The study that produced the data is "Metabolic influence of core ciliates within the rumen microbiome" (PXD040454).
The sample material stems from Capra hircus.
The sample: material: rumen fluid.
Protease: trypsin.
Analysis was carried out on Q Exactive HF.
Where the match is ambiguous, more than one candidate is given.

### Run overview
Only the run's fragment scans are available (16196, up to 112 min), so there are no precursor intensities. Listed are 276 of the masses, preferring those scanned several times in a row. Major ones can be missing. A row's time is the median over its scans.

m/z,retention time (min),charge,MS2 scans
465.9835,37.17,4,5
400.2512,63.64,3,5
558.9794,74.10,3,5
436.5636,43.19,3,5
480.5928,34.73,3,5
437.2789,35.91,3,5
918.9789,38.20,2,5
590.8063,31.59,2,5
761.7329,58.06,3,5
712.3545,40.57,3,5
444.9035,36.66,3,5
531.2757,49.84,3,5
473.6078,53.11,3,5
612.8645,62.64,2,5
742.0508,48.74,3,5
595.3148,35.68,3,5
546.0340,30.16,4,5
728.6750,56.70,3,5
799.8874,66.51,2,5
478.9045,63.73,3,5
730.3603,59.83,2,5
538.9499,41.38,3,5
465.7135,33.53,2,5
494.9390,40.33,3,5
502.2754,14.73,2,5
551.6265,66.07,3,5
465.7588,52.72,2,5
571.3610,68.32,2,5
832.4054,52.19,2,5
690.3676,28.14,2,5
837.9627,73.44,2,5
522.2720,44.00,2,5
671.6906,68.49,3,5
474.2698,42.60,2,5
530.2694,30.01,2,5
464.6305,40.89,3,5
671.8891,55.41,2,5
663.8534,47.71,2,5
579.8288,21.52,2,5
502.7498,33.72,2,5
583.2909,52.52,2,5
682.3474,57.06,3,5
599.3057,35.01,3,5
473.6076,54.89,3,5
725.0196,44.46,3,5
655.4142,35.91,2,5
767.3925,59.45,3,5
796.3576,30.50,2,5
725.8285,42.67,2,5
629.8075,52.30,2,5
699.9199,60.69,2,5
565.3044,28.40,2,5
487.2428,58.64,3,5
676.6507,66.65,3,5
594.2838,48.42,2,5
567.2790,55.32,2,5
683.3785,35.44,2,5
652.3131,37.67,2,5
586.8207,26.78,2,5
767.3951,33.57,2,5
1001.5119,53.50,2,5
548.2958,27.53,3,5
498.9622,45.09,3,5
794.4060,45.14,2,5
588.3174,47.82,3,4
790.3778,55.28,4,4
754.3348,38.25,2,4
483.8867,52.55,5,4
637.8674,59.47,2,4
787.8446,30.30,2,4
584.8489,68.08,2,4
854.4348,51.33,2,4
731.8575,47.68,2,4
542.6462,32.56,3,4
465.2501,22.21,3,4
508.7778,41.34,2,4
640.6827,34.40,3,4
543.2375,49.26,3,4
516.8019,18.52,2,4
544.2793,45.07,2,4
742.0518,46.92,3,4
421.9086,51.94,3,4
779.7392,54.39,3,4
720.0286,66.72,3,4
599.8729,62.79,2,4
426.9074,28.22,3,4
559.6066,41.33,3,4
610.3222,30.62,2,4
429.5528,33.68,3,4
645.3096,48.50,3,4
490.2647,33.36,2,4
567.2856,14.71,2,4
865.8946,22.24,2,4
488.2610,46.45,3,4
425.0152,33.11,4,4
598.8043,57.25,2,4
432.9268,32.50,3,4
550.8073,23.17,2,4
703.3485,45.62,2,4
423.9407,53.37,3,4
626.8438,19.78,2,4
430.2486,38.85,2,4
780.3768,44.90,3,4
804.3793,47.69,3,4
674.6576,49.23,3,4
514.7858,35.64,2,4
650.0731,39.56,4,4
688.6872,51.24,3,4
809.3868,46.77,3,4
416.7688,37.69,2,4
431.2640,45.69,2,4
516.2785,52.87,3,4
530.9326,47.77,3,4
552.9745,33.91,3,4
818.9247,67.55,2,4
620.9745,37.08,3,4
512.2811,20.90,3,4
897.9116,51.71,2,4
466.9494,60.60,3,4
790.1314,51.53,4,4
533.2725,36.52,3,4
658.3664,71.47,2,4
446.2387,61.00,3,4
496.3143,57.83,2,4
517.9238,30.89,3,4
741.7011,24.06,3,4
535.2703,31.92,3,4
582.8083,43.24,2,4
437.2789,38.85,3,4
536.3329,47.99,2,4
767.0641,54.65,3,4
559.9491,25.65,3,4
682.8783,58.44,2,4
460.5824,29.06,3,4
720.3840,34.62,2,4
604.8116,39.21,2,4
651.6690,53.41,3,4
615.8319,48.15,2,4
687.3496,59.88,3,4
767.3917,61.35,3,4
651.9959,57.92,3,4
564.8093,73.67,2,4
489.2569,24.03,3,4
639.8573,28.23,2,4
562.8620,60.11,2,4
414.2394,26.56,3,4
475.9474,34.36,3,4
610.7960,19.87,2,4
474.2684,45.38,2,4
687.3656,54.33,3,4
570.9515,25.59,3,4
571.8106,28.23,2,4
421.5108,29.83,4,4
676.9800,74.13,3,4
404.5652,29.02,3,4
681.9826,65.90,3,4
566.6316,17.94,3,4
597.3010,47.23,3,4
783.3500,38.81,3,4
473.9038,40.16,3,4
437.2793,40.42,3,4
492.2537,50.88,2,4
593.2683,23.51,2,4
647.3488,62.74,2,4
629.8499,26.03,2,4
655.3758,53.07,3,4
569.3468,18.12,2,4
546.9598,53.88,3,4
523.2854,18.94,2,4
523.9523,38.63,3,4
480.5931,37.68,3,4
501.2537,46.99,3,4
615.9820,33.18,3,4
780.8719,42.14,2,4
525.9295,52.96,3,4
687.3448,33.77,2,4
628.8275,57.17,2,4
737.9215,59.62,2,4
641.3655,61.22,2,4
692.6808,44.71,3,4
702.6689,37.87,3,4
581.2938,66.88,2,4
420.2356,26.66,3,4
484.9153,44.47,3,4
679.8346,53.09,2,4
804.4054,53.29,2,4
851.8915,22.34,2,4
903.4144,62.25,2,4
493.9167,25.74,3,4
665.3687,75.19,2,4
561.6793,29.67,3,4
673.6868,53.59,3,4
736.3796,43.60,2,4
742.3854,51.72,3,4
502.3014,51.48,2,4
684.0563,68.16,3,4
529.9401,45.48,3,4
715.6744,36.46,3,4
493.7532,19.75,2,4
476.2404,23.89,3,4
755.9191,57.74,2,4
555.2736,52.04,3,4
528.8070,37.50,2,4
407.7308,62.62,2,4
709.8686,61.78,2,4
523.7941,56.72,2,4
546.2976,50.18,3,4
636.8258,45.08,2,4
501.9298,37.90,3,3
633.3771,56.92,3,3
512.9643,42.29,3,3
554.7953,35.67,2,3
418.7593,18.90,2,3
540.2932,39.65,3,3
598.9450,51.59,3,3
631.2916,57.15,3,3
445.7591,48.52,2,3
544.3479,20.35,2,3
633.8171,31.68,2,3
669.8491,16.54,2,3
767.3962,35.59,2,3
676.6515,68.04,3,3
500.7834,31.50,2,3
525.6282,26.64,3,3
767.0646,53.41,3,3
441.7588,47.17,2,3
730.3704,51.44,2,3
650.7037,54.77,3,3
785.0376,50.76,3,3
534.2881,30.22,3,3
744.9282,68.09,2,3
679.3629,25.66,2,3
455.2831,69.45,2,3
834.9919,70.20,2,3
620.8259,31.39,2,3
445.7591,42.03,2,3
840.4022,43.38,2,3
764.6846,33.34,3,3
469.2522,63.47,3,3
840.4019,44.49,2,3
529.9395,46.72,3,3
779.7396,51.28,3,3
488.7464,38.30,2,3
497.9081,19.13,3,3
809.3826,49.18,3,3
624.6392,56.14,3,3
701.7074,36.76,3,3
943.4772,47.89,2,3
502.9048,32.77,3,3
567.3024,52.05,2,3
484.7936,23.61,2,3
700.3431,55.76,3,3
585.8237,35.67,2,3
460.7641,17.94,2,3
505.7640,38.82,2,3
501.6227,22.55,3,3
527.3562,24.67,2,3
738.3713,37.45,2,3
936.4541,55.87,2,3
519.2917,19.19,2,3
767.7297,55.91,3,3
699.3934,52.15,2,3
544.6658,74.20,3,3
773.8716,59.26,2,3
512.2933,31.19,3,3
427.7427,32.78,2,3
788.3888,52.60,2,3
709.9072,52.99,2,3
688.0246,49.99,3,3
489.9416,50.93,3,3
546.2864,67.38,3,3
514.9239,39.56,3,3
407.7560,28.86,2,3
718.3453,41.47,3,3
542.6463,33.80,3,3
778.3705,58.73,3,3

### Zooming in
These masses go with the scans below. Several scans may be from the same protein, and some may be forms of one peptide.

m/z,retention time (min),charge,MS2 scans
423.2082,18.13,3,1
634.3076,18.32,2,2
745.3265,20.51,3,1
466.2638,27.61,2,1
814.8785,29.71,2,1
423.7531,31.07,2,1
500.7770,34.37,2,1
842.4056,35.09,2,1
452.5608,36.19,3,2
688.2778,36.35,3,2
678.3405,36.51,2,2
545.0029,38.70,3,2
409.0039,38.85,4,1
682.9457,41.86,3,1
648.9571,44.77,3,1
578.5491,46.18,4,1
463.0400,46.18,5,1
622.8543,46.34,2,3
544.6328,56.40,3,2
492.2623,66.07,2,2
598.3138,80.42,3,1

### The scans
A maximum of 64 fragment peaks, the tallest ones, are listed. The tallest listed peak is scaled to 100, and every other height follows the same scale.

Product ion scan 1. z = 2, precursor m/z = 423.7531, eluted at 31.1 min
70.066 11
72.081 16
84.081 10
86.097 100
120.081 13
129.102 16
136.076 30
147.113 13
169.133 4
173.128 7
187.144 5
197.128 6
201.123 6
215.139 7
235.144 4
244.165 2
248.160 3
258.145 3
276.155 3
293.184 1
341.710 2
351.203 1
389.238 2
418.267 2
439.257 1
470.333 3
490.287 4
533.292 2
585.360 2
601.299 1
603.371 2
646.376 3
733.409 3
Rank 1: no peptide assigned

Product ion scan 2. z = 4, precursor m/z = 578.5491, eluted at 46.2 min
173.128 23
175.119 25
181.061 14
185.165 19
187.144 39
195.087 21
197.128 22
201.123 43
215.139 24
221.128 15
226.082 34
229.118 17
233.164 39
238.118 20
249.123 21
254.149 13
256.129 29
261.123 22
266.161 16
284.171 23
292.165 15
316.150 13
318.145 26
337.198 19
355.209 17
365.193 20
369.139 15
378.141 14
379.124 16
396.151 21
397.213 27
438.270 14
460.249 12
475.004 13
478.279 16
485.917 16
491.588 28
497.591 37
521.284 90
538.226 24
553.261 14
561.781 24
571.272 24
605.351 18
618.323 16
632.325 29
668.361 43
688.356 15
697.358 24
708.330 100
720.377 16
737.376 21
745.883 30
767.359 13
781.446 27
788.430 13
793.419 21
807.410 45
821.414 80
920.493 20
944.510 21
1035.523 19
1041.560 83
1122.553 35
Rank 1: AVGHLDDLPGTLSDLSDLHAHK
Posterior probability: 99%
Peaks accounted for:
173.128 23 ?
175.119 25 ?
181.061 14 ?
185.165 19 ?
187.144 39 ?
195.087 21 ?
197.128 22 ?
201.123 43 ?
215.139 24 ?
221.128 15 ?
226.082 34 ?
229.118 17 ?
233.164 39 ?
238.118 20 int PGT-H2O
249.123 21 ?
254.149 13 ?
256.129 29 int PGT
261.123 22 ?
266.161 16 y2-H2O
284.171 23 y2
292.165 15 ?
316.150 13 int LSD
318.145 26 ?
337.198 19 y3-H2O
355.209 17 y3
365.193 20 b4
369.139 15 ?
378.141 14 ?
379.124 16 ?
396.151 21 ?
397.213 27 ?
438.270 14 ?
460.249 12 ?
475.004 13 ?
478.279 16 b5
485.917 16 ?
491.588 28 ?
497.591 37 y14+++
521.284 90 ?
538.226 24 ?
553.261 14 ?
561.781 24 y10++
571.272 24 int PGTLSD
605.351 18 y5
618.323 16 y11++
632.325 29 ?
668.361 43 ?
688.356 15 y13-H2O++
697.358 24 y13++
708.330 100 b7
720.377 16 y6
737.376 21 y14-NH3++
745.883 30 y14++
767.359 13 ?
781.446 27 ?
788.430 13 ?
793.419 21 y15-H2O++
807.410 45 y7
821.414 80 b8
920.493 20 y8
944.510 21 ?
1035.523 19 y9
1041.560 83 ?
1122.553 35 y10

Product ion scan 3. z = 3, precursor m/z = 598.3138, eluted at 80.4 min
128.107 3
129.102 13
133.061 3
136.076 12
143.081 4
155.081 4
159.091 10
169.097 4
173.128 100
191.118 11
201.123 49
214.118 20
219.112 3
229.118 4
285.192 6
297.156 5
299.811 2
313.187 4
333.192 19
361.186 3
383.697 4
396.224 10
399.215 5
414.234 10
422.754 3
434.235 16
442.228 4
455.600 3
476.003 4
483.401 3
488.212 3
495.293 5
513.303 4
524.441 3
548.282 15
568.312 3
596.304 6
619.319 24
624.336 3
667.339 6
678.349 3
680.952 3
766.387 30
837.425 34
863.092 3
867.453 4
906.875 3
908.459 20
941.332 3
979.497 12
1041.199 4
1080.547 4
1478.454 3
Rank 1: TVGGVVEATAAAFANTWK
Posterior probability: 99%
Peaks accounted for:
128.107 3 ?
129.102 13 y1-H2O
133.061 3 ?
136.076 12 ?
143.081 4 int AA
155.081 4 ?
159.091 10 immonium W
169.097 4 ?
173.128 100 a2
191.118 11 int AF-CO
201.123 49 b2
214.118 20 int VGG
219.112 3 int AF
229.118 4 int VE
285.192 6 ?
297.156 5 b4-H2O
299.811 2 ?
313.187 4 int VGGV
333.192 19 y2
361.186 3 int AAAF
383.697 4 y6++
396.224 10 b5-H2O
399.215 5 ?
414.234 10 b5
422.754 3 ?
434.235 16 y3
442.228 4 ?
455.600 3 ?
476.003 4 ?
483.401 3 ?
488.212 3 ?
495.293 5 b6-H2O
513.303 4 b6
524.441 3 ?
548.282 15 y4
568.312 3 ?
596.304 6 ?
619.319 24 y5
624.336 3 b7-H2O
667.339 6 ?
678.349 3 ?
680.952 3 ?
766.387 30 y6
837.425 34 y7
863.092 3 ?
867.453 4 b10-H2O
906.875 3 ?
908.459 20 y8
941.332 3 ?
979.497 12 y9
1041.199 4 ?
1080.547 4 y10
1478.454 3 ?

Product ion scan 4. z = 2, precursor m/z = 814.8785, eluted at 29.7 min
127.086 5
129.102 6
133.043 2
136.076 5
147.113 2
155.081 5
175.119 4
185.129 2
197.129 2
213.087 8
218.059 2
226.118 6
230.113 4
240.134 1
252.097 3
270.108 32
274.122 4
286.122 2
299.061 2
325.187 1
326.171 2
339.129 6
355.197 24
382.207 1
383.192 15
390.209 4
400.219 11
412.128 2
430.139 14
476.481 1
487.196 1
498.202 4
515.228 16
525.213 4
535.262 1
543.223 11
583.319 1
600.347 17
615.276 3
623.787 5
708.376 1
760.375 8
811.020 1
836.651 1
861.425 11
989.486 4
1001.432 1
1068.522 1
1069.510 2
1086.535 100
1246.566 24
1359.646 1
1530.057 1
Rank 1: GPDLC(+57.02)PQTC(+57.02)PLNTR
Posterior probability: 99%
Peaks accounted for:
127.086 5 a2
129.102 6 ?
133.043 2 immonium C(cam)
136.076 5 ?
147.113 2 ?
155.081 5 b2
175.119 4 y1
185.129 2 ?
197.129 2 ?
213.087 8 int PD
218.059 2 ?
226.118 6 int PQ
230.113 4 int QT
240.134 1 ?
252.097 3 b3-H2O
270.108 32 b3
274.122 4 int LC(+57.02)
286.122 2 ?
299.061 2 ?
325.187 1 int PLN
326.171 2 int PDL
339.129 6 ?
355.197 24 a4
382.207 1 ?
383.192 15 b4
390.209 4 y3
400.219 11 ?
412.128 2 ?
430.139 14 ?
476.481 1 ?
487.196 1 int C(+57.02)PQT
498.202 4 ?
515.228 16 a5
525.213 4 b5-H2O
535.262 1 y9-NH3++
543.223 11 b5
583.319 1 y5-NH3
600.347 17 y5
615.276 3 y10-NH3++
623.787 5 y10++
708.376 1 ?
760.375 8 y6
811.020 1 ?
836.651 1 ?
861.425 11 y7
989.486 4 y8
1001.432 1 ?
1068.522 1 y9-H2O
1069.510 2 y9-NH3
1086.535 100 y9
1246.566 24 y10
1359.646 1 y11
1530.057 1 ?

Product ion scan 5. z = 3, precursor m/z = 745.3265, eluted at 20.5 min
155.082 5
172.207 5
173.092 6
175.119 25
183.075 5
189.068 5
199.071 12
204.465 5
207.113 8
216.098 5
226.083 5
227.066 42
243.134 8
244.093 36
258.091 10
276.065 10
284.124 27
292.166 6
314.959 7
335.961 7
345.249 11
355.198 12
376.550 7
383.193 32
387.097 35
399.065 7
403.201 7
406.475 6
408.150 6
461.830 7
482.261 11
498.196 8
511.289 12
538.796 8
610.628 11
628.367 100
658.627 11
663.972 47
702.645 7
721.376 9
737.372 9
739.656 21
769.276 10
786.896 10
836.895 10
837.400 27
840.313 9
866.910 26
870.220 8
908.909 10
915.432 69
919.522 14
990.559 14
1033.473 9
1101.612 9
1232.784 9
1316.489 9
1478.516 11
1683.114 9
Rank 1: EDC(+57.02)PC(+57.02)MHNEAAYKPGEVVK
Posterior probability: 99%
Peaks accounted for:
155.082 5 int PG
172.207 5 ?
173.092 6 ?
175.119 25 ?
183.075 5 ?
189.068 5 ?
199.071 12 ?
204.465 5 ?
207.113 8 ?
216.098 5 int NE-CO
226.083 5 int NE-H2O
227.066 42 b2-H2O
243.134 8 ?
244.093 36 int NE
258.091 10 int C(+57.02)P
276.065 10 int DC(+57.02)
284.124 27 int PGE
292.166 6 int YK
314.959 7 ?
335.961 7 ?
345.249 11 y3
355.198 12 ?
376.550 7 ?
383.193 32 int PGEV
387.097 35 b3-H2O
399.065 7 ?
403.201 7 ?
406.475 6 ?
408.150 6 ?
461.830 7 ?
482.261 11 int PGEVV
498.196 8 ?
511.289 12 ?
538.796 8 ?
610.628 11 y16+++
628.367 100 y6
658.627 11 ?
663.972 47 y17+++
702.645 7 ?
721.376 9 y13++
737.372 9 ?
739.656 21 p-NH3+++
769.276 10 int PC(+57.02)MHNE
786.896 10 y14++
836.895 10 ?
837.400 27 ?
840.313 9 ?
866.910 26 y15++
870.220 8 ?
908.909 10 ?
915.432 69 y16++
919.522 14 y8
990.559 14 y9
1033.473 9 ?
1101.612 9 ?
1232.784 9 ?
1316.489 9 ?
1478.516 11 b12
1683.114 9 ?

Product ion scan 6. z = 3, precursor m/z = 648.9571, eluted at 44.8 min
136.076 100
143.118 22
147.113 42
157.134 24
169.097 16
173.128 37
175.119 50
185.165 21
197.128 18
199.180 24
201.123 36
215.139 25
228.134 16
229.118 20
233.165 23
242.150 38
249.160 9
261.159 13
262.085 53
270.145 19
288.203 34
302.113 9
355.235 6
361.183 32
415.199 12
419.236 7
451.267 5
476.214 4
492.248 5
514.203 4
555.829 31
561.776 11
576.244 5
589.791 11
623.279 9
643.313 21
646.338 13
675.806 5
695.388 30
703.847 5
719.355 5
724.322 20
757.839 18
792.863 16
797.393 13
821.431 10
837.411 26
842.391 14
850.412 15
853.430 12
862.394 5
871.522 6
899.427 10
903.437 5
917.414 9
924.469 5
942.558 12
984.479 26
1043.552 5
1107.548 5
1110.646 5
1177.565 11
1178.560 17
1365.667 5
Rank 1: TC(+57.02)VAYGDGHFLTFDGER
Posterior probability: 99%
Peaks accounted for:
136.076 100 immonium Y
143.118 22 ?
147.113 42 ?
157.134 24 ?
169.097 16 ?
173.128 37 ?
175.119 50 y1
185.165 21 ?
197.128 18 ?
199.180 24 ?
201.123 36 ?
215.139 25 ?
228.134 16 ?
229.118 20 ?
233.165 23 ?
242.150 38 ?
249.160 9 ?
261.159 13 ?
262.085 53 b2
270.145 19 ?
288.203 34 ?
302.113 9 ?
355.235 6 ?
361.183 32 y3
415.199 12 ?
419.236 7 ?
451.267 5 ?
476.214 4 y4
492.248 5 ?
514.203 4 ?
555.829 31 ?
561.776 11 ?
576.244 5 ?
589.791 11 ?
623.279 9 y5
643.313 21 ?
646.338 13 ?
675.806 5 y12++
695.388 30 ?
703.847 5 ?
719.355 5 ?
724.322 20 y6
757.839 18 ?
792.863 16 y14++
797.393 13 ?
821.431 10 ?
837.411 26 y7
842.391 14 y15++
850.412 15 ?
853.430 12 ?
862.394 5 ?
871.522 6 ?
899.427 10 ?
903.437 5 ?
917.414 9 ?
924.469 5 ?
942.558 12 ?
984.479 26 y8
1043.552 5 ?
1107.548 5 ?
1110.646 5 ?
1177.565 11 ?
1178.560 17 y10
1365.667 5 ?

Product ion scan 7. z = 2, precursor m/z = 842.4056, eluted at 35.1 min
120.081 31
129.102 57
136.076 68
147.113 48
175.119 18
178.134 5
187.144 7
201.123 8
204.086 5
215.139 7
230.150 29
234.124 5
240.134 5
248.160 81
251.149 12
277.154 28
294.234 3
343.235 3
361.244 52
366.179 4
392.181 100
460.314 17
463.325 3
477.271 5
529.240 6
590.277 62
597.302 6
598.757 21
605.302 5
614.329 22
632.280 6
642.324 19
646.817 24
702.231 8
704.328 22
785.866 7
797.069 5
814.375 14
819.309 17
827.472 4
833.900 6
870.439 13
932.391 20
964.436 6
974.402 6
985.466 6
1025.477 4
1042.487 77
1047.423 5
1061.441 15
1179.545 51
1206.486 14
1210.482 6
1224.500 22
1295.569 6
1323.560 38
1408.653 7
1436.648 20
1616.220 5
Rank 1: LYDIHGDC(+57.02)SYVLTK
Posterior probability: 99%
Peaks accounted for:
120.081 31 ?
129.102 57 y1-H2O
136.076 68 immonium Y
147.113 48 y1
175.119 18 ?
178.134 5 ?
187.144 7 int LT-CO
201.123 8 ?
204.086 5 ?
215.139 7 int LT
230.150 29 y2-H2O
234.124 5 ?
240.134 5 ?
248.160 81 y2
251.149 12 int IH
277.154 28 b2
294.234 3 ?
343.235 3 y3-H2O
361.244 52 y3
366.179 4 int DIH
392.181 100 b3
460.314 17 y4
463.325 3 ?
477.271 5 int YVLT
529.240 6 int YDIH
590.277 62 y10++
597.302 6 ?
598.757 21 ?
605.302 5 ?
614.329 22 a5
632.280 6 ?
642.324 19 b5
646.817 24 y11++
702.231 8 ?
704.328 22 y12++
785.866 7 y13++
797.069 5 ?
814.375 14 b7
819.309 17 ?
827.472 4 ?
833.900 6 p-NH3++
870.439 13 y7
932.391 20 ?
964.436 6 ?
974.402 6 b8
985.466 6 y8
1025.477 4 ?
1042.487 77 y9
1047.423 5 ?
1061.441 15 b9
1179.545 51 y10
1206.486 14 b10-H2O
1210.482 6 ?
1224.500 22 b10
1295.569 6 a11
1323.560 38 b11
1408.653 7 a12
1436.648 20 b12
1616.220 5 ?

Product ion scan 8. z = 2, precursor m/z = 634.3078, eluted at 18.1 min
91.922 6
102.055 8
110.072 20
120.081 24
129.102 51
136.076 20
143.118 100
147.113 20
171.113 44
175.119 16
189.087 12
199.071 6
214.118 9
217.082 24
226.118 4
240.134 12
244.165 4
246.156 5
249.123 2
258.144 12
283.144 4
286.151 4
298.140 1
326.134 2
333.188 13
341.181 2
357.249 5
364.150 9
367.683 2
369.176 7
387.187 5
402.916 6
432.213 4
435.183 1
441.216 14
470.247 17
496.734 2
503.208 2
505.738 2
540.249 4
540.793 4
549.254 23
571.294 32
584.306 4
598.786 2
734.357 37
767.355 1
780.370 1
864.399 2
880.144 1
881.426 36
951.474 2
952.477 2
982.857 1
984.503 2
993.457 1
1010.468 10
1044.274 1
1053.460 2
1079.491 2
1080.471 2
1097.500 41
Rank 1: AVSEFYTHSAR
Posterior probability: 99%
Peaks accounted for:
91.922 6 ?
102.055 8 immonium E
110.072 20 immonium H
120.081 24 immonium F
129.102 51 ?
136.076 20 immonium Y
143.118 100 a2
147.113 20 ?
171.113 44 b2
175.119 16 y1
189.087 12 int SE-CO
199.071 6 int SE-H2O
214.118 9 ?
217.082 24 int SE
226.118 4 ?
240.134 12 b3-H2O
244.165 4 ?
246.156 5 y2
249.123 2 ?
258.144 12 b3
283.144 4 ?
286.151 4 y5++
298.140 1 ?
326.134 2 ?
333.188 13 y3
341.181 2 ?
357.249 5 ?
364.150 9 int SEF
367.683 2 y6++
369.176 7 b4-H2O
387.187 5 b4
402.916 6 ?
432.213 4 y7-H2O++
435.183 1 ?
441.216 14 y7++
470.247 17 y4
496.734 2 y8-H2O++
503.208 2 ?
505.738 2 y8++
540.249 4 y9-H2O++
540.793 4 ?
549.254 23 y9++
571.294 32 y5
584.306 4 ?
598.786 2 y10++
734.357 37 y6
767.355 1 ?
780.370 1 ?
864.399 2 y7-NH3
880.144 1 ?
881.426 36 y7
951.474 2 ?
952.477 2 ?
982.857 1 ?
984.503 2 ?
993.457 1 ?
1010.468 10 y8
1044.274 1 ?
1053.460 2 ?
1079.491 2 y9-H2O
1080.471 2 y9-NH3
1097.500 41 y9

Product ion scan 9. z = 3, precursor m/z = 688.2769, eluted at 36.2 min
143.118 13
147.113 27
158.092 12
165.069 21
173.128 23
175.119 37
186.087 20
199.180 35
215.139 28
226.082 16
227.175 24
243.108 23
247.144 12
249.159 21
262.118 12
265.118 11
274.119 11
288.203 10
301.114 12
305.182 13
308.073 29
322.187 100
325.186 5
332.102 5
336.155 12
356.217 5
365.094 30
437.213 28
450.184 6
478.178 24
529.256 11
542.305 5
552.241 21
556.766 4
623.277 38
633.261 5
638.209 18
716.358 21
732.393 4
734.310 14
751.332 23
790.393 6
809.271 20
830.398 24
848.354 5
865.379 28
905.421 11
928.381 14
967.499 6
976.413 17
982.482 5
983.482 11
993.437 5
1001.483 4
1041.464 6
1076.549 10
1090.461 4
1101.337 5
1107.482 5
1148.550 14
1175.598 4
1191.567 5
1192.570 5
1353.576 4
Rank 1: M(+15.99)C(+57.02)GLC(+57.02)GNFNQNQADDFR
Posterior probability: 99%
Peaks accounted for:
143.118 13 ?
147.113 27 ?
158.092 12 y1-NH3
165.069 21 ?
173.128 23 ?
175.119 37 y1
186.087 20 ?
199.180 35 ?
215.139 28 ?
226.082 16 ?
227.175 24 ?
243.108 23 int NQ
247.144 12 ?
249.159 21 ?
262.118 12 int NF
265.118 11 ?
274.119 11 int LC(+57.02)
288.203 10 ?
301.114 12 ?
305.182 13 ?
308.073 29 b2
322.187 100 y2
325.186 5 ?
332.102 5 int C(+57.02)GN
336.155 12 ?
356.217 5 ?
365.094 30 b3
437.213 28 y3
450.184 6 a4
478.178 24 b4
529.256 11 ?
542.305 5 ?
552.241 21 y4
556.766 4 ?
623.277 38 y5
633.261 5 ?
638.209 18 b5
716.358 21 ?
732.393 4 ?
734.310 14 y6-NH3
751.332 23 y6
790.393 6 ?
809.271 20 b7
830.398 24 ?
848.354 5 y7-NH3
865.379 28 y7
905.421 11 ?
928.381 14 ?
967.499 6 ?
976.413 17 y8-NH3
982.482 5 ?
983.482 11 ?
993.437 5 y8
1001.483 4 ?
1041.464 6 ?
1076.549 10 ?
1090.461 4 y9-NH3
1101.337 5 ?
1107.482 5 y9
1148.550 14 ?
1175.598 4 ?
1191.567 5 ?
1192.570 5 ?
1353.576 4 ?

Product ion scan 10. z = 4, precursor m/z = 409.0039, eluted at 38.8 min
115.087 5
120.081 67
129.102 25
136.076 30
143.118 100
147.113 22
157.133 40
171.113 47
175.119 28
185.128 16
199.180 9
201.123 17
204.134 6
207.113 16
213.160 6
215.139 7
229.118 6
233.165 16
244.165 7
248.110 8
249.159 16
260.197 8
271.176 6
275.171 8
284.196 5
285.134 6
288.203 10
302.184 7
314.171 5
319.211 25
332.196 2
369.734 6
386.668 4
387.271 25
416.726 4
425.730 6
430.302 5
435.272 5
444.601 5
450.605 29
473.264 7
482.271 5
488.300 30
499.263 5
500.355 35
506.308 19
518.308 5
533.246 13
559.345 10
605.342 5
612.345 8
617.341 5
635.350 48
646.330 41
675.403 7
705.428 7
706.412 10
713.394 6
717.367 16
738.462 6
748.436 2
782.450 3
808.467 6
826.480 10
Rank 1: GLLGSRPTITHIVLR
Posterior probability: 99%
Peaks accounted for:
115.087 5 ?
120.081 67 ?
129.102 25 ?
136.076 30 ?
143.118 100 a2
147.113 22 ?
157.133 40 ?
171.113 47 b2
175.119 28 y1
185.128 16 ?
199.180 9 ?
201.123 17 ?
204.134 6 ?
207.113 16 ?
213.160 6 ?
215.139 7 ?
229.118 6 ?
233.165 16 ?
244.165 7 ?
248.110 8 ?
249.159 16 ?
260.197 8 ?
271.176 6 y2-NH3
275.171 8 ?
284.196 5 b3
285.134 6 ?
288.203 10 y2
302.184 7 ?
314.171 5 ?
319.211 25 y5++
332.196 2 ?
369.734 6 y6++
386.668 4 ?
387.271 25 y3
416.726 4 ?
425.730 6 ?
430.302 5 ?
435.272 5 ?
444.601 5 ?
450.605 29 y12+++
473.264 7 ?
482.271 5 ?
488.300 30 y13+++
499.263 5 ?
500.355 35 y4
506.308 19 ?
518.308 5 ?
533.246 13 ?
559.345 10 ?
605.342 5 ?
612.345 8 ?
617.341 5 ?
635.350 48 ?
646.330 41 ?
675.403 7 y12++
705.428 7 ?
706.412 10 ?
713.394 6 ?
717.367 16 ?
738.462 6 y6
748.436 2 ?
782.450 3 b8
808.467 6 ?
826.480 10 ?

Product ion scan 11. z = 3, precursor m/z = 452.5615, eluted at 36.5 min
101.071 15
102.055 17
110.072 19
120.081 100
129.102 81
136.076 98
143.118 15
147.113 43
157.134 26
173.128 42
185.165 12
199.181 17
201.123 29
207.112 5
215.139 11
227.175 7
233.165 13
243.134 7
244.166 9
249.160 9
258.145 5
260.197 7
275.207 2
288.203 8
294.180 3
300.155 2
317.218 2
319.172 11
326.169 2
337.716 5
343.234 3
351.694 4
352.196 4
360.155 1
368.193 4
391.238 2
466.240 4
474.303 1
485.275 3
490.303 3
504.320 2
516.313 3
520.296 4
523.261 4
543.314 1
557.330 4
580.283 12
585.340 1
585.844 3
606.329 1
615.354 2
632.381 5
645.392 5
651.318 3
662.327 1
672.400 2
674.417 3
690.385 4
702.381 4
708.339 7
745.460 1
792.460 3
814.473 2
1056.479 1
Rank 1: VSLGGAYGAGGFGSR
Posterior probability: 99%
Peaks accounted for:
101.071 15 ?
102.055 17 ?
110.072 19 ?
120.081 100 immonium F
129.102 81 ?
136.076 98 immonium Y
143.118 15 ?
147.113 43 ?
157.134 26 ?
173.128 42 ?
185.165 12 ?
199.181 17 ?
201.123 29 ?
207.112 5 ?
215.139 11 ?
227.175 7 ?
233.165 13 ?
243.134 7 ?
244.166 9 ?
249.160 9 ?
258.145 5 int SLG
260.197 7 ?
275.207 2 ?
288.203 8 ?
294.180 3 ?
300.155 2 ?
317.218 2 ?
319.172 11 y3
326.169 2 y7++
337.716 5 ?
343.234 3 ?
351.694 4 ?
352.196 4 ?
360.155 1 ?
368.193 4 ?
391.238 2 ?
466.240 4 y4
474.303 1 ?
485.275 3 b6
490.303 3 ?
504.320 2 ?
516.313 3 ?
520.296 4 ?
523.261 4 y5
543.314 1 ?
557.330 4 ?
580.283 12 y6
585.340 1 ?
585.844 3 ?
606.329 1 ?
615.354 2 ?
632.381 5 ?
645.392 5 ?
651.318 3 y7
662.327 1 ?
672.400 2 ?
674.417 3 ?
690.385 4 ?
702.381 4 ?
708.339 7 y8
745.460 1 ?
792.460 3 ?
814.473 2 ?
1056.479 1 y12

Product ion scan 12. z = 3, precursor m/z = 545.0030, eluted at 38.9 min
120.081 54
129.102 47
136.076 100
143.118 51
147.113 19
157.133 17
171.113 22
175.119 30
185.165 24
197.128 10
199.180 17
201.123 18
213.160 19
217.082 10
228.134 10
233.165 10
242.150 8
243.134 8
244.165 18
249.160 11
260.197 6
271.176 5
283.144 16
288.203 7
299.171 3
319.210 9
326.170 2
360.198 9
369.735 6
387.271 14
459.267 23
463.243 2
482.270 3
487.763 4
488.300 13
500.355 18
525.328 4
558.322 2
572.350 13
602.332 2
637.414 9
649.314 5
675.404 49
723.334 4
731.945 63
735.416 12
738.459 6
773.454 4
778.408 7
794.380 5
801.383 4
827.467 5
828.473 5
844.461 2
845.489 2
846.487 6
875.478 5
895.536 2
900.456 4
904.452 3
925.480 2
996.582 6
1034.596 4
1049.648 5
The same neutral mass as scan 10, in a different charge state and at about the same time. The peaks in common include scan 10's y2, y3, y4, y5++, y6, y6++, y12++ and y13+++.
Rank 1: GLLGSRPTITHIVLR
Posterior probability: 99%
Peaks accounted for:
120.081 54 ?
129.102 47 ?
136.076 100 ?
143.118 51 a2
147.113 19 ?
157.133 17 ?
171.113 22 b2
175.119 30 y1
185.165 24 ?
197.128 10 ?
199.180 17 ?
201.123 18 ?
213.160 19 ?
217.082 10 ?
228.134 10 ?
233.165 10 ?
242.150 8 ?
243.134 8 ?
244.165 18 ?
249.160 11 ?
260.197 6 ?
271.176 5 y2-NH3
283.144 16 ?
288.203 7 y2
299.171 3 ?
319.210 9 y5++
326.170 2 ?
360.198 9 ?
369.735 6 y6++
387.271 14 y3
459.267 23 ?
463.243 2 ?
482.270 3 ?
487.763 4 ?
488.300 13 y13+++
500.355 18 y4
525.328 4 y9++
558.322 2 b11-H2O++
572.350 13 ?
602.332 2 ?
637.414 9 y5
649.314 5 ?
675.404 49 y12++
723.334 4 ?
731.945 63 y13++
735.416 12 ?
738.459 6 y6
773.454 4 ?
778.408 7 ?
794.380 5 ?
801.383 4 ?
827.467 5 ?
828.473 5 ?
844.461 2 ?
845.489 2 ?
846.487 6 ?
875.478 5 ?
895.536 2 b9
900.456 4 ?
904.452 3 ?
925.480 2 ?
996.582 6 b10
1034.596 4 ?
1049.648 5 y9

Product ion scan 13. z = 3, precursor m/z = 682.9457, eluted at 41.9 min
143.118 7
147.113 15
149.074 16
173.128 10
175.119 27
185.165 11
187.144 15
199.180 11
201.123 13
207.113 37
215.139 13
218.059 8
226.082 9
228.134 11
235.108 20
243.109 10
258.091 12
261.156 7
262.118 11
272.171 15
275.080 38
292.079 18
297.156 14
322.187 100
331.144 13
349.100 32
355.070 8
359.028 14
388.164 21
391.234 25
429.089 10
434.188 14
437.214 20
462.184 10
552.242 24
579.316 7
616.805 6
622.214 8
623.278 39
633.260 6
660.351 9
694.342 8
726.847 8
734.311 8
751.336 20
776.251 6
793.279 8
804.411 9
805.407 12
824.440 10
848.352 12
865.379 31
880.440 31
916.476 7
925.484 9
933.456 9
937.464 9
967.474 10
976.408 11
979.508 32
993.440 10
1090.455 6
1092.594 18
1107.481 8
Against scan 9, the neutral mass is about 15.99 Da lighter. Recurring here: scan 9's y2, y3, y4, y5, y6, y7, y8 and y9. Moved by the same mass: that scan's b2 to 292.079, b3 to 349.100, b4 to 462.184, b5 to 622.214, b7 to 793.279.
Rank 1: MC(+57.02)GLC(+57.02)GNFNQNQADDFR
Posterior probability: 99%
Peaks accounted for:
143.118 7 ?
147.113 15 ?
149.074 16 ?
173.128 10 ?
175.119 27 y1
185.165 11 ?
187.144 15 ?
199.180 11 ?
201.123 13 ?
207.113 37 ?
215.139 13 ?
218.059 8 ?
226.082 9 ?
228.134 11 ?
235.108 20 ?
243.109 10 ?
258.091 12 ?
261.156 7 ?
262.118 11 ?
272.171 15 ?
275.080 38 ?
292.079 18 b2
297.156 14 ?
322.187 100 y2
331.144 13 int C(+57.02)GL
349.100 32 b3
355.070 8 ?
359.028 14 ?
388.164 21 int GLC(+57.02)G
391.234 25 ?
429.089 10 ?
434.188 14 a4
437.214 20 y3
462.184 10 b4
552.242 24 y4
579.316 7 ?
616.805 6 ?
622.214 8 b5
623.278 39 y5
633.260 6 ?
660.351 9 ?
694.342 8 ?
726.847 8 ?
734.311 8 y6-NH3
751.336 20 y6
776.251 6 b7-NH3
793.279 8 b7
804.411 9 ?
805.407 12 ?
824.440 10 ?
848.352 12 y7-NH3
865.379 31 y7
880.440 31 ?
916.476 7 ?
925.484 9 ?
933.456 9 ?
937.464 9 ?
967.474 10 ?
976.408 11 y8-NH3
979.508 32 ?
993.440 10 y8
1090.455 6 y9-NH3
1092.594 18 ?
1107.481 8 y9

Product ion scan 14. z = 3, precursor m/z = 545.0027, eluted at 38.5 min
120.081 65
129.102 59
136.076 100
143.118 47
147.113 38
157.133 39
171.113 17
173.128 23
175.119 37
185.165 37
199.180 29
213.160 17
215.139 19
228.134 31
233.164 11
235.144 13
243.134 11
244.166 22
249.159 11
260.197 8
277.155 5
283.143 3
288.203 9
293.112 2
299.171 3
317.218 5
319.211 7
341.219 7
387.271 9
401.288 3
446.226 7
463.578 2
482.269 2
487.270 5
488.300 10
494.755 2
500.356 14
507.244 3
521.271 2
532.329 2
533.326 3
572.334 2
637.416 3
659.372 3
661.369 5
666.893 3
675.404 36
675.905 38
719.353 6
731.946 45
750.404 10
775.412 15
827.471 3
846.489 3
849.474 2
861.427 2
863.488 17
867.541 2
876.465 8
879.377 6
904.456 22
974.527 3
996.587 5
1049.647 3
The same neutral mass as scan 10, in a different charge state and at about the same time. Shared peaks include scan 10's b2, y1, y2, y3, y4, y5++, y12++ and y13+++.
Rank 1: GLLGSRPTITHIVLR
Posterior probability: 99%
Peaks accounted for:
120.081 65 ?
129.102 59 ?
136.076 100 ?
143.118 47 a2
147.113 38 ?
157.133 39 ?
171.113 17 b2
173.128 23 ?
175.119 37 y1
185.165 37 ?
199.180 29 ?
213.160 17 ?
215.139 19 ?
228.134 31 ?
233.164 11 ?
235.144 13 ?
243.134 11 ?
244.166 22 ?
249.159 11 ?
260.197 8 ?
277.155 5 ?
283.143 3 ?
288.203 9 y2
293.112 2 ?
299.171 3 ?
317.218 5 ?
319.211 7 y5++
341.219 7 b4
387.271 9 y3
401.288 3 ?
446.226 7 ?
463.578 2 ?
482.269 2 ?
487.270 5 ?
488.300 10 y13+++
494.755 2 ?
500.356 14 y4
507.244 3 ?
521.271 2 ?
532.329 2 ?
533.326 3 ?
572.334 2 ?
637.416 3 y5
659.372 3 ?
661.369 5 ?
666.893 3 y12-NH3++
675.404 36 y12++
675.905 38 y12++ 13C
719.353 6 ?
731.946 45 y13++
750.404 10 ?
775.412 15 ?
827.471 3 ?
846.489 3 ?
849.474 2 ?
861.427 2 ?
863.488 17 ?
867.541 2 ?
876.465 8 ?
879.377 6 ?
904.456 22 ?
974.527 3 ?
996.587 5 b10
1049.647 3 y9

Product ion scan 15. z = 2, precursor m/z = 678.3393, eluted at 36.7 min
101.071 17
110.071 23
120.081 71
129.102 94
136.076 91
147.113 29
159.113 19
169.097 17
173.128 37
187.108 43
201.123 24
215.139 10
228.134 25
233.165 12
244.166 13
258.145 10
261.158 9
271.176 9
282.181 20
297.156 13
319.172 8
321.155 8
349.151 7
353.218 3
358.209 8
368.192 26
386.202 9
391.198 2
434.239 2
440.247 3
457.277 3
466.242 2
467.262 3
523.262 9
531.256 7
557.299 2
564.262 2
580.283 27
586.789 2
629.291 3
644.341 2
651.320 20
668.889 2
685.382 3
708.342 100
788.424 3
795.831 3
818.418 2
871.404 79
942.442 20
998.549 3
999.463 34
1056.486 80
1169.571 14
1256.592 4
The same neutral mass as scan 11, in a different charge state and at about the same time. Recurring here: that scan's y3, y4, y5, y6, y7, y8 and y12.
Rank 1: VSLGGAYGAGGFGSR
Posterior probability: 99%
Peaks accounted for:
101.071 17 ?
110.071 23 ?
120.081 71 immonium F
129.102 94 ?
136.076 91 immonium Y
147.113 29 ?
159.113 19 a2
169.097 17 b2-H2O
173.128 37 int SL-CO
187.108 43 b2
201.123 24 int SL
215.139 10 ?
228.134 25 int LGG
233.165 12 ?
244.166 13 ?
258.145 10 int SLG
261.158 9 ?
271.176 9 ?
282.181 20 b3-H2O
297.156 13 ?
319.172 8 y3
321.155 8 ?
349.151 7 int GGAY
353.218 3 ?
358.209 8 ?
368.192 26 ?
386.202 9 ?
391.198 2 ?
434.239 2 ?
440.247 3 ?
457.277 3 ?
466.242 2 y4
467.262 3 b6-H2O
523.262 9 y5
531.256 7 ?
557.299 2 ?
564.262 2 ?
580.283 27 y6
586.789 2 ?
629.291 3 ?
644.341 2 ?
651.320 20 y7
668.889 2 ?
685.382 3 ?
708.342 100 y8
788.424 3 ?
795.831 3 ?
818.418 2 ?
871.404 79 y9
942.442 20 y10
998.549 3 ?
999.463 34 y11
1056.486 80 y12
1169.571 14 y13
1256.592 4 y14

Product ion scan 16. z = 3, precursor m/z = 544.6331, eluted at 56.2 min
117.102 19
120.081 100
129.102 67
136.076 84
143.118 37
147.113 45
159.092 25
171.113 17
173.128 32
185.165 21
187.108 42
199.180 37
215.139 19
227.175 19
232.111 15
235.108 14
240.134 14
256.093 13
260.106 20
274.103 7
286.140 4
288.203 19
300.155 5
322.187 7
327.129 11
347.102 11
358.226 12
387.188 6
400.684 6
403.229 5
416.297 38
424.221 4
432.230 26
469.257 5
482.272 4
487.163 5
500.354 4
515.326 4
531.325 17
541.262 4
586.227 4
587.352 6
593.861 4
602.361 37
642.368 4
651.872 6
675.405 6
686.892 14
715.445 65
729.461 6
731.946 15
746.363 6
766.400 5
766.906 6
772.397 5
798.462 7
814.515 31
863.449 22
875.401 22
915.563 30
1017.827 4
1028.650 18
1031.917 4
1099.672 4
Rank 1: VC(+57.02)ADSALTVLADLRK
Posterior probability: 99%
Peaks accounted for:
117.102 19 ?
120.081 100 ?
129.102 67 y1-H2O
136.076 84 ?
143.118 37 ?
147.113 45 y1
159.092 25 ?
171.113 17 ?
173.128 32 ?
185.165 21 ?
187.108 42 ?
199.180 37 ?
215.139 19 ?
227.175 19 ?
232.111 15 a2
235.108 14 ?
240.134 14 ?
256.093 13 int ADS-H2O
260.106 20 b2
274.103 7 int ADS
286.140 4 ?
288.203 19 ?
300.155 5 int LAD
322.187 7 ?
327.129 11 ?
347.102 11 int C(+57.02)AD
358.226 12 y6++
387.188 6 int DSAL
400.684 6 ?
403.229 5 ?
416.297 38 y3
424.221 4 ?
432.230 26 ?
469.257 5 ?
482.272 4 ?
487.163 5 ?
500.354 4 ?
515.326 4 ?
531.325 17 y4
541.262 4 ?
586.227 4 b6-H2O
587.352 6 ?
593.861 4 y11++
602.361 37 y5
642.368 4 y12-H2O++
651.872 6 ?
675.405 6 ?
686.892 14 y13++
715.445 65 y6
729.461 6 ?
731.946 15 ?
746.363 6 ?
766.400 5 ?
766.906 6 y14++
772.397 5 ?
798.462 7 ?
814.515 31 y7
863.449 22 ?
875.401 22 ?
915.563 30 y8
1017.827 4 ?
1028.650 18 y9
1031.917 4 ?
1099.672 4 y10

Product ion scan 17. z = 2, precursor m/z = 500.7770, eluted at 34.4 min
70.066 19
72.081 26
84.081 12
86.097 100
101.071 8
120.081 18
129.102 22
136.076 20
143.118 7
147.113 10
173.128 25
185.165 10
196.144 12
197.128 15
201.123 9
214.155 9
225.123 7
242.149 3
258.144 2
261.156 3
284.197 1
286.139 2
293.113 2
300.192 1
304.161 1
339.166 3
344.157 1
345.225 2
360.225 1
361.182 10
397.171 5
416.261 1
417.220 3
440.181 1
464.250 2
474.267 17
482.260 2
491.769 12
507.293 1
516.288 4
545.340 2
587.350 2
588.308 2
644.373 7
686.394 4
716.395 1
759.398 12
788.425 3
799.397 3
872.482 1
Rank 1: QLDGILGER
Posterior probability: 99%
Peaks accounted for:
70.066 19 ?
72.081 26 ?
84.081 12 ?
86.097 100 immonium L/I
101.071 8 a1
120.081 18 ?
129.102 22 ?
136.076 20 ?
143.118 7 ?
147.113 10 ?
173.128 25 ?
185.165 10 ?
196.144 12 ?
197.128 15 ?
201.123 9 ?
214.155 9 a2
225.123 7 b2-NH3
242.149 3 b2
258.144 2 ?
261.156 3 ?
284.197 1 int GIL
286.139 2 int LDG
293.113 2 ?
300.192 1 ?
304.161 1 y2
339.166 3 b3-H2O
344.157 1 y3-NH3
345.225 2 ?
360.225 1 ?
361.182 10 y3
397.171 5 b4-NH3
416.261 1 ?
417.220 3 ?
440.181 1 ?
464.250 2 ?
474.267 17 y4
482.260 2 ?
491.769 12 p-H2O++
507.293 1 ?
516.288 4 ?
545.340 2 ?
587.350 2 y5
588.308 2 ?
644.373 7 y6
686.394 4 ?
716.395 1 ?
759.398 12 y7
788.425 3 ?
799.397 3 ?
872.482 1 y8

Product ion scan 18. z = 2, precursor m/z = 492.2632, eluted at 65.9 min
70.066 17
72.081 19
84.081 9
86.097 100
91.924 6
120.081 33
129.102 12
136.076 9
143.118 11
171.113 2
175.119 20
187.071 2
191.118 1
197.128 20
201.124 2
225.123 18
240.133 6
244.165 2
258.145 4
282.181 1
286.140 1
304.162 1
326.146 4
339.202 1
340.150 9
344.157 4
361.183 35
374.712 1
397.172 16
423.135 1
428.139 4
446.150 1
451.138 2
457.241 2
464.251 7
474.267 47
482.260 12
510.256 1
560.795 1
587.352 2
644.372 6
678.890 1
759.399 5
Compared with scan 17, the neutral mass is about 17.03 Da lighter. Shared peaks include scan 17's y2, y3, y4, y5, y6 and y7. Moved by the same mass: scan 17's b2 to 225.123.
Rank 1: (-17.03)-QLDGILGER
Posterior probability: 99%
Peaks accounted for:
70.066 17 ?
72.081 19 ?
84.081 9 ?
86.097 100 immonium L/I
91.924 6 ?
120.081 33 ?
129.102 12 ?
136.076 9 ?
143.118 11 int GI-CO
171.113 2 int GI
175.119 20 y1
187.071 2 int GE
191.118 1 ?
197.128 20 a2
201.124 2 ?
225.123 18 b2
240.133 6 ?
244.165 2 ?
258.145 4 ?
282.181 1 ?
286.140 1 int LDG
304.162 1 y2
326.146 4 ?
339.202 1 ?
340.150 9 b3
344.157 4 y3-NH3
361.183 35 y3
374.712 1 ?
397.172 16 b4
423.135 1 ?
428.139 4 ?
446.150 1 ?
451.138 2 ?
457.241 2 y4-NH3
464.251 7 ?
474.267 47 y4
482.260 12 a5
510.256 1 b5
560.795 1 ?
587.352 2 y5
644.372 6 y6
678.890 1 ?
759.399 5 y7

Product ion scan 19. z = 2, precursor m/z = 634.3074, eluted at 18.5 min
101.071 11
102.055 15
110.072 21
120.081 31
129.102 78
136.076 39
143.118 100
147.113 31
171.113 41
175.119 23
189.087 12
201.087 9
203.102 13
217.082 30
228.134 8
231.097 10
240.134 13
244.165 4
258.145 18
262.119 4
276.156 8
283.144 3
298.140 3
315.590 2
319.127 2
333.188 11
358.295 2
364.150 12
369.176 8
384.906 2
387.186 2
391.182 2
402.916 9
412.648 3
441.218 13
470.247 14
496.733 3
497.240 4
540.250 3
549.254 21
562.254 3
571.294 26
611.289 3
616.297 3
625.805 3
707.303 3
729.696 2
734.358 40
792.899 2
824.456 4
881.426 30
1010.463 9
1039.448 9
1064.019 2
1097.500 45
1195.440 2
The same precursor as scan 8 and at about the same time. Recurring here: that scan's y4, y5, y6, y7, y7++, y8, y9 and y9++.
Rank 1: AVSEFYTHSAR
Posterior probability: 99%
Peaks accounted for:
101.071 11 ?
102.055 15 immonium E
110.072 21 immonium H
120.081 31 immonium F
129.102 78 ?
136.076 39 immonium Y
143.118 100 a2
147.113 31 ?
171.113 41 b2
175.119 23 y1
189.087 12 int SE-CO
201.087 9 ?
203.102 13 ?
217.082 30 int SE
228.134 8 ?
231.097 10 ?
240.134 13 b3-H2O
244.165 4 ?
258.145 18 b3
262.119 4 ?
276.156 8 ?
283.144 3 ?
298.140 3 ?
315.590 2 ?
319.127 2 ?
333.188 11 y3
358.295 2 ?
364.150 12 int SEF
369.176 8 b4-H2O
384.906 2 ?
387.186 2 b4
391.182 2 ?
402.916 9 ?
412.648 3 ?
441.218 13 y7++
470.247 14 y4
496.733 3 y8-H2O++
497.240 4 ?
540.250 3 y9-H2O++
549.254 21 y9++
562.254 3 ?
571.294 26 y5
611.289 3 ?
616.297 3 ?
625.805 3 ?
707.303 3 ?
729.696 2 ?
734.358 40 y6
792.899 2 ?
824.456 4 ?
881.426 30 y7
1010.463 9 y8
1039.448 9 ?
1064.019 2 ?
1097.500 45 y9
1195.440 2 ?

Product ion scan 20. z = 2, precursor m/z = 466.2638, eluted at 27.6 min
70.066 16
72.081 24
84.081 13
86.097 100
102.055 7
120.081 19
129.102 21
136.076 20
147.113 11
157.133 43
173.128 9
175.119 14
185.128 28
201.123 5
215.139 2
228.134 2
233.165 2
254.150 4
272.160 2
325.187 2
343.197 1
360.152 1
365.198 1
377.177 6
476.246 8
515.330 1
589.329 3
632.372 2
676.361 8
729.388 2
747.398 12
Rank 1: none found

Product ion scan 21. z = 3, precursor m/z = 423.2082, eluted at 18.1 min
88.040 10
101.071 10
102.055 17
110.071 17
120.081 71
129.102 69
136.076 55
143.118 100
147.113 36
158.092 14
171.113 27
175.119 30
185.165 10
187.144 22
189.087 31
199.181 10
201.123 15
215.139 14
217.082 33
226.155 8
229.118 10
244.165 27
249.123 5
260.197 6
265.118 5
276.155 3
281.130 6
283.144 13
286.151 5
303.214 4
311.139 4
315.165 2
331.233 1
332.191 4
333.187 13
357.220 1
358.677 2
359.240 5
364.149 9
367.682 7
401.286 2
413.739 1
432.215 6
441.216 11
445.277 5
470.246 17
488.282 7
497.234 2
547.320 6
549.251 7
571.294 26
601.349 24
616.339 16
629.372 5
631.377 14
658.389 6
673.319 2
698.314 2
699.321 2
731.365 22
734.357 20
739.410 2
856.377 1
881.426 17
The same neutral mass as scan 8, at another charge and at about the same time. Recurring here: that scan's y4, y5, y5++, y6, y6++, y7, y7++ and y9++.
Rank 1: AVSEFYTHSAR
Posterior probability: 99%
Peaks accounted for:
88.040 10 ?
101.071 10 ?
102.055 17 immonium E
110.071 17 immonium H
120.081 71 immonium F
129.102 69 ?
136.076 55 immonium Y
143.118 100 a2
147.113 36 ?
158.092 14 y1-NH3
171.113 27 b2
175.119 30 y1
185.165 10 ?
187.144 22 ?
189.087 31 int SE-CO
199.181 10 ?
201.123 15 ?
215.139 14 ?
217.082 33 int SE
226.155 8 ?
229.118 10 ?
244.165 27 ?
249.123 5 ?
260.197 6 ?
265.118 5 int YT
276.155 3 ?
281.130 6 ?
283.144 13 int FY-CO
286.151 5 y5++
303.214 4 ?
311.139 4 int FY
315.165 2 ?
331.233 1 ?
332.191 4 ?
333.187 13 y3
357.220 1 ?
358.677 2 y6-H2O++
359.240 5 ?
364.149 9 int SEF
367.682 7 y6++
401.286 2 ?
413.739 1 ?
432.215 6 y7-H2O++
441.216 11 y7++
445.277 5 ?
470.246 17 y4
488.282 7 ?
497.234 2 ?
547.320 6 ?
549.251 7 y9++
571.294 26 y5
601.349 24 ?
616.339 16 ?
629.372 5 ?
631.377 14 ?
658.389 6 ?
673.319 2 ?
698.314 2 ?
699.321 2 ?
731.365 22 ?
734.357 20 y6
739.410 2 ?
856.377 1 ?
881.426 17 y7

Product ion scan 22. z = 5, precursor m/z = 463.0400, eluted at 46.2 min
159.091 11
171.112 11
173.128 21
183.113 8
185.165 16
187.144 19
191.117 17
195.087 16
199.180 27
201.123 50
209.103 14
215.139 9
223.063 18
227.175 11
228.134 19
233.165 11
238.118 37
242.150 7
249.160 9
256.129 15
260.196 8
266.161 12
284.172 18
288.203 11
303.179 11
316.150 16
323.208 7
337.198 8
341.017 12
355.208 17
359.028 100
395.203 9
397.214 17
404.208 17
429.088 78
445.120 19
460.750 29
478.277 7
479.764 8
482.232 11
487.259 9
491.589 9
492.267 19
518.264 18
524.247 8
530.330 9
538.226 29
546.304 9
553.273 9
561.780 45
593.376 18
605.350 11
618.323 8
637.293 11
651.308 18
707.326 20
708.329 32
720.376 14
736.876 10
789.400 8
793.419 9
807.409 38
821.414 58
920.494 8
The same neutral mass as scan 2, in a different charge state and at about the same time. The peaks in common include scan 2's y2, y3, y5, y6, y7, y8, y10++ and y11++.
Rank 1: AVGHLDDLPGTLSDLSDLHAHK
Posterior probability: 99%
Peaks accounted for:
159.091 11 ?
171.112 11 b2
173.128 21 ?
183.113 8 ?
185.165 16 ?
187.144 19 ?
191.117 17 ?
195.087 16 ?
199.180 27 ?
201.123 50 ?
209.103 14 ?
215.139 9 ?
223.063 18 ?
227.175 11 ?
228.134 19 b3
233.165 11 ?
238.118 37 int PGT-H2O
242.150 7 ?
249.160 9 ?
256.129 15 int PGT
260.196 8 ?
266.161 12 y2-H2O
284.172 18 y2
288.203 11 ?
303.179 11 y5++
316.150 16 int LSD
323.208 7 ?
337.198 8 y3-H2O
341.017 12 ?
355.208 17 y3
359.028 100 ?
395.203 9 y7-H2O++
397.214 17 ?
404.208 17 y7++
429.088 78 ?
445.120 19 ?
460.750 29 y8++
478.277 7 b5
479.764 8 ?
482.232 11 ?
487.259 9 ?
491.589 9 ?
492.267 19 y4
518.264 18 y9++
524.247 8 ?
530.330 9 ?
538.226 29 ?
546.304 9 ?
553.273 9 ?
561.780 45 y10++
593.376 18 ?
605.350 11 y5
618.323 8 y11++
637.293 11 ?
651.308 18 ?
707.326 20 ?
708.329 32 b7
720.376 14 y6
736.876 10 y14-H2O++
789.400 8 y7-H2O
793.419 9 y15-H2O++
807.409 38 y7
821.414 58 b8
920.494 8 y8

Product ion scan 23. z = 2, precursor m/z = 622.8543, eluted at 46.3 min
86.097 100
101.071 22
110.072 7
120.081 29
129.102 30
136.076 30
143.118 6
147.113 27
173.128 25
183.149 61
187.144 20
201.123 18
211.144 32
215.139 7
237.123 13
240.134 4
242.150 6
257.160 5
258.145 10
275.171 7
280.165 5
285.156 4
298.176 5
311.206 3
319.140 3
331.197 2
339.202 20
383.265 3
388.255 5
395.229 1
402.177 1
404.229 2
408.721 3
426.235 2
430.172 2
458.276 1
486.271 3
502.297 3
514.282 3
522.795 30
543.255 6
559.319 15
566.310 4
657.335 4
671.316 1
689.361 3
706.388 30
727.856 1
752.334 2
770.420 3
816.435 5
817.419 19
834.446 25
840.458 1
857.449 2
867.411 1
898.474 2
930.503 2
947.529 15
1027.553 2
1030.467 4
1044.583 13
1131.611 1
Rank 1: LSPLQFGNLQK
Posterior probability: 99%
Peaks accounted for:
86.097 100 immonium L/I
101.071 22 immonium Q
110.072 7 ?
120.081 29 immonium F
129.102 30 y1-H2O
136.076 30 ?
143.118 6 ?
147.113 27 y1
173.128 25 a2
183.149 61 int PL-CO
187.144 20 ?
201.123 18 b2
211.144 32 int PL
215.139 7 ?
237.123 13 ?
240.134 4 ?
242.150 6 int LQ
257.160 5 y2-H2O
258.145 10 y2-NH3
275.171 7 y2
280.165 5 y5++
285.156 4 int GNL
298.176 5 b3
311.206 3 ?
319.140 3 int FGN
331.197 2 ?
339.202 20 int PLQ
383.265 3 ?
388.255 5 y3
395.229 1 ?
402.177 1 ?
404.229 2 ?
408.721 3 ?
426.235 2 int SPLQ
430.172 2 ?
458.276 1 ?
486.271 3 int PLQF
502.297 3 y4
514.282 3 y9-NH3++
522.795 30 y9++
543.255 6 ?
559.319 15 y5
566.310 4 y10++
657.335 4 int PLQFGN
671.316 1 ?
689.361 3 y6-NH3
706.388 30 y6
727.856 1 ?
752.334 2 ?
770.420 3 ?
816.435 5 ?
817.419 19 y7-NH3
834.446 25 y7
840.458 1 ?
857.449 2 b8
867.411 1 ?
898.474 2 ?
930.503 2 y8-NH3
947.529 15 y8
1027.553 2 y9-NH3
1030.467 4 ?
1044.583 13 y9
1131.611 1 y10

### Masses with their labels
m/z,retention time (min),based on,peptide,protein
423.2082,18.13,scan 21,AVSEFYTHSAR,"Mucin 5B, oligomeric mucus/gel-forming (A0A8C2PP52)"
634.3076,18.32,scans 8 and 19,AVSEFYTHSAR,"Mucin 5B, oligomeric mucus/gel-forming (A0A8C2PP52)"
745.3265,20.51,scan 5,EDC(+57.02)PC(+57.02)MHNEAAYKPGEVVK,"Mucin 5B, oligomeric mucus/gel-forming (A0A8C2PP52)"
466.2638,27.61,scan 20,not assigned,-
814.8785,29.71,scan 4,GPDLC(+57.02)PQTC(+57.02)PLNTR,"Mucin 5B, oligomeric mucus/gel-forming (A0A8C2PP52)"
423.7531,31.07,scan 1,not assigned,-
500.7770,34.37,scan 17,QLDGILGER,KRT5 (or a close relative)
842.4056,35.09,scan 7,LYDIHGDC(+57.02)SYVLTK,"Mucin 5B, oligomeric mucus/gel-forming (A0A8C2PP52)"
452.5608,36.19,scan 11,VSLGGAYGAGGFGSR,KRT5 (or a close relative)
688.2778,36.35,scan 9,M(+15.99)C(+57.02)GLC(+57.02)GNFNQNQADDFR,"Mucin 5B, oligomeric mucus/gel-forming (A0A8C2PP52)"
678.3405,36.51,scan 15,VSLGGAYGAGGFGSR,KRT5 (or a close relative)
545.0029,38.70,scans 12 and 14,GLLGSRPTITHIVLR,"Mucin 5B, oligomeric mucus/gel-forming (A0A8C2PP52)"
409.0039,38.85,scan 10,GLLGSRPTITHIVLR,"Mucin 5B, oligomeric mucus/gel-forming (A0A8C2PP52)"
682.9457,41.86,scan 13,MC(+57.02)GLC(+57.02)GNFNQNQADDFR,"Mucin 5B, oligomeric mucus/gel-forming (A0A8C2PP52)"
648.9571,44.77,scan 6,TC(+57.02)VAYGDGHFLTFDGER,"Mucin 5B, oligomeric mucus/gel-forming (A0A8C2PP52)"
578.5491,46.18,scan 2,AVGHLDDLPGTLSDLSDLHAHK,HBA1 (or a close relative)
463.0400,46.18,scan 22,AVGHLDDLPGTLSDLSDLHAHK,HBA1 (or a close relative)
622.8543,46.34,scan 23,LSPLQFGNLQK,"Mucin 5B, oligomeric mucus/gel-forming (A0A8C2PP52)"
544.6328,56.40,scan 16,VC(+57.02)ADSALTVLADLRK,"Mucin 5B, oligomeric mucus/gel-forming (A0A8C2PP52)"
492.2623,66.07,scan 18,(-17.03)-QLDGILGER,KRT5 (or a close relative)
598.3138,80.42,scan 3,TVGGVVEATAAAFANTWK,"Mucin 5B, oligomeric mucus/gel-forming (A0A8C2PP52)"

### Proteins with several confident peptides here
- Scans 3, 4, 5, 6, 7, 8, 9, 10, 12, 13, 14, 16, 19, 21 and 23: 10 peptides of Mucin 5B, oligomeric mucus/gel-forming (A0A8C2PP52). These scans cover residues 57-71, 151-172, 258-271, 359-387, 477-511, 767-785 and 808-824 of its 3085 residues.
- Scans 11, 15, 17 and 18: 2 peptides of Keratin, type II cytoskeletal 5 (KRT5, A0A452DMF8). These scans cover residues 49-63 and 230-238 of its 561 residues.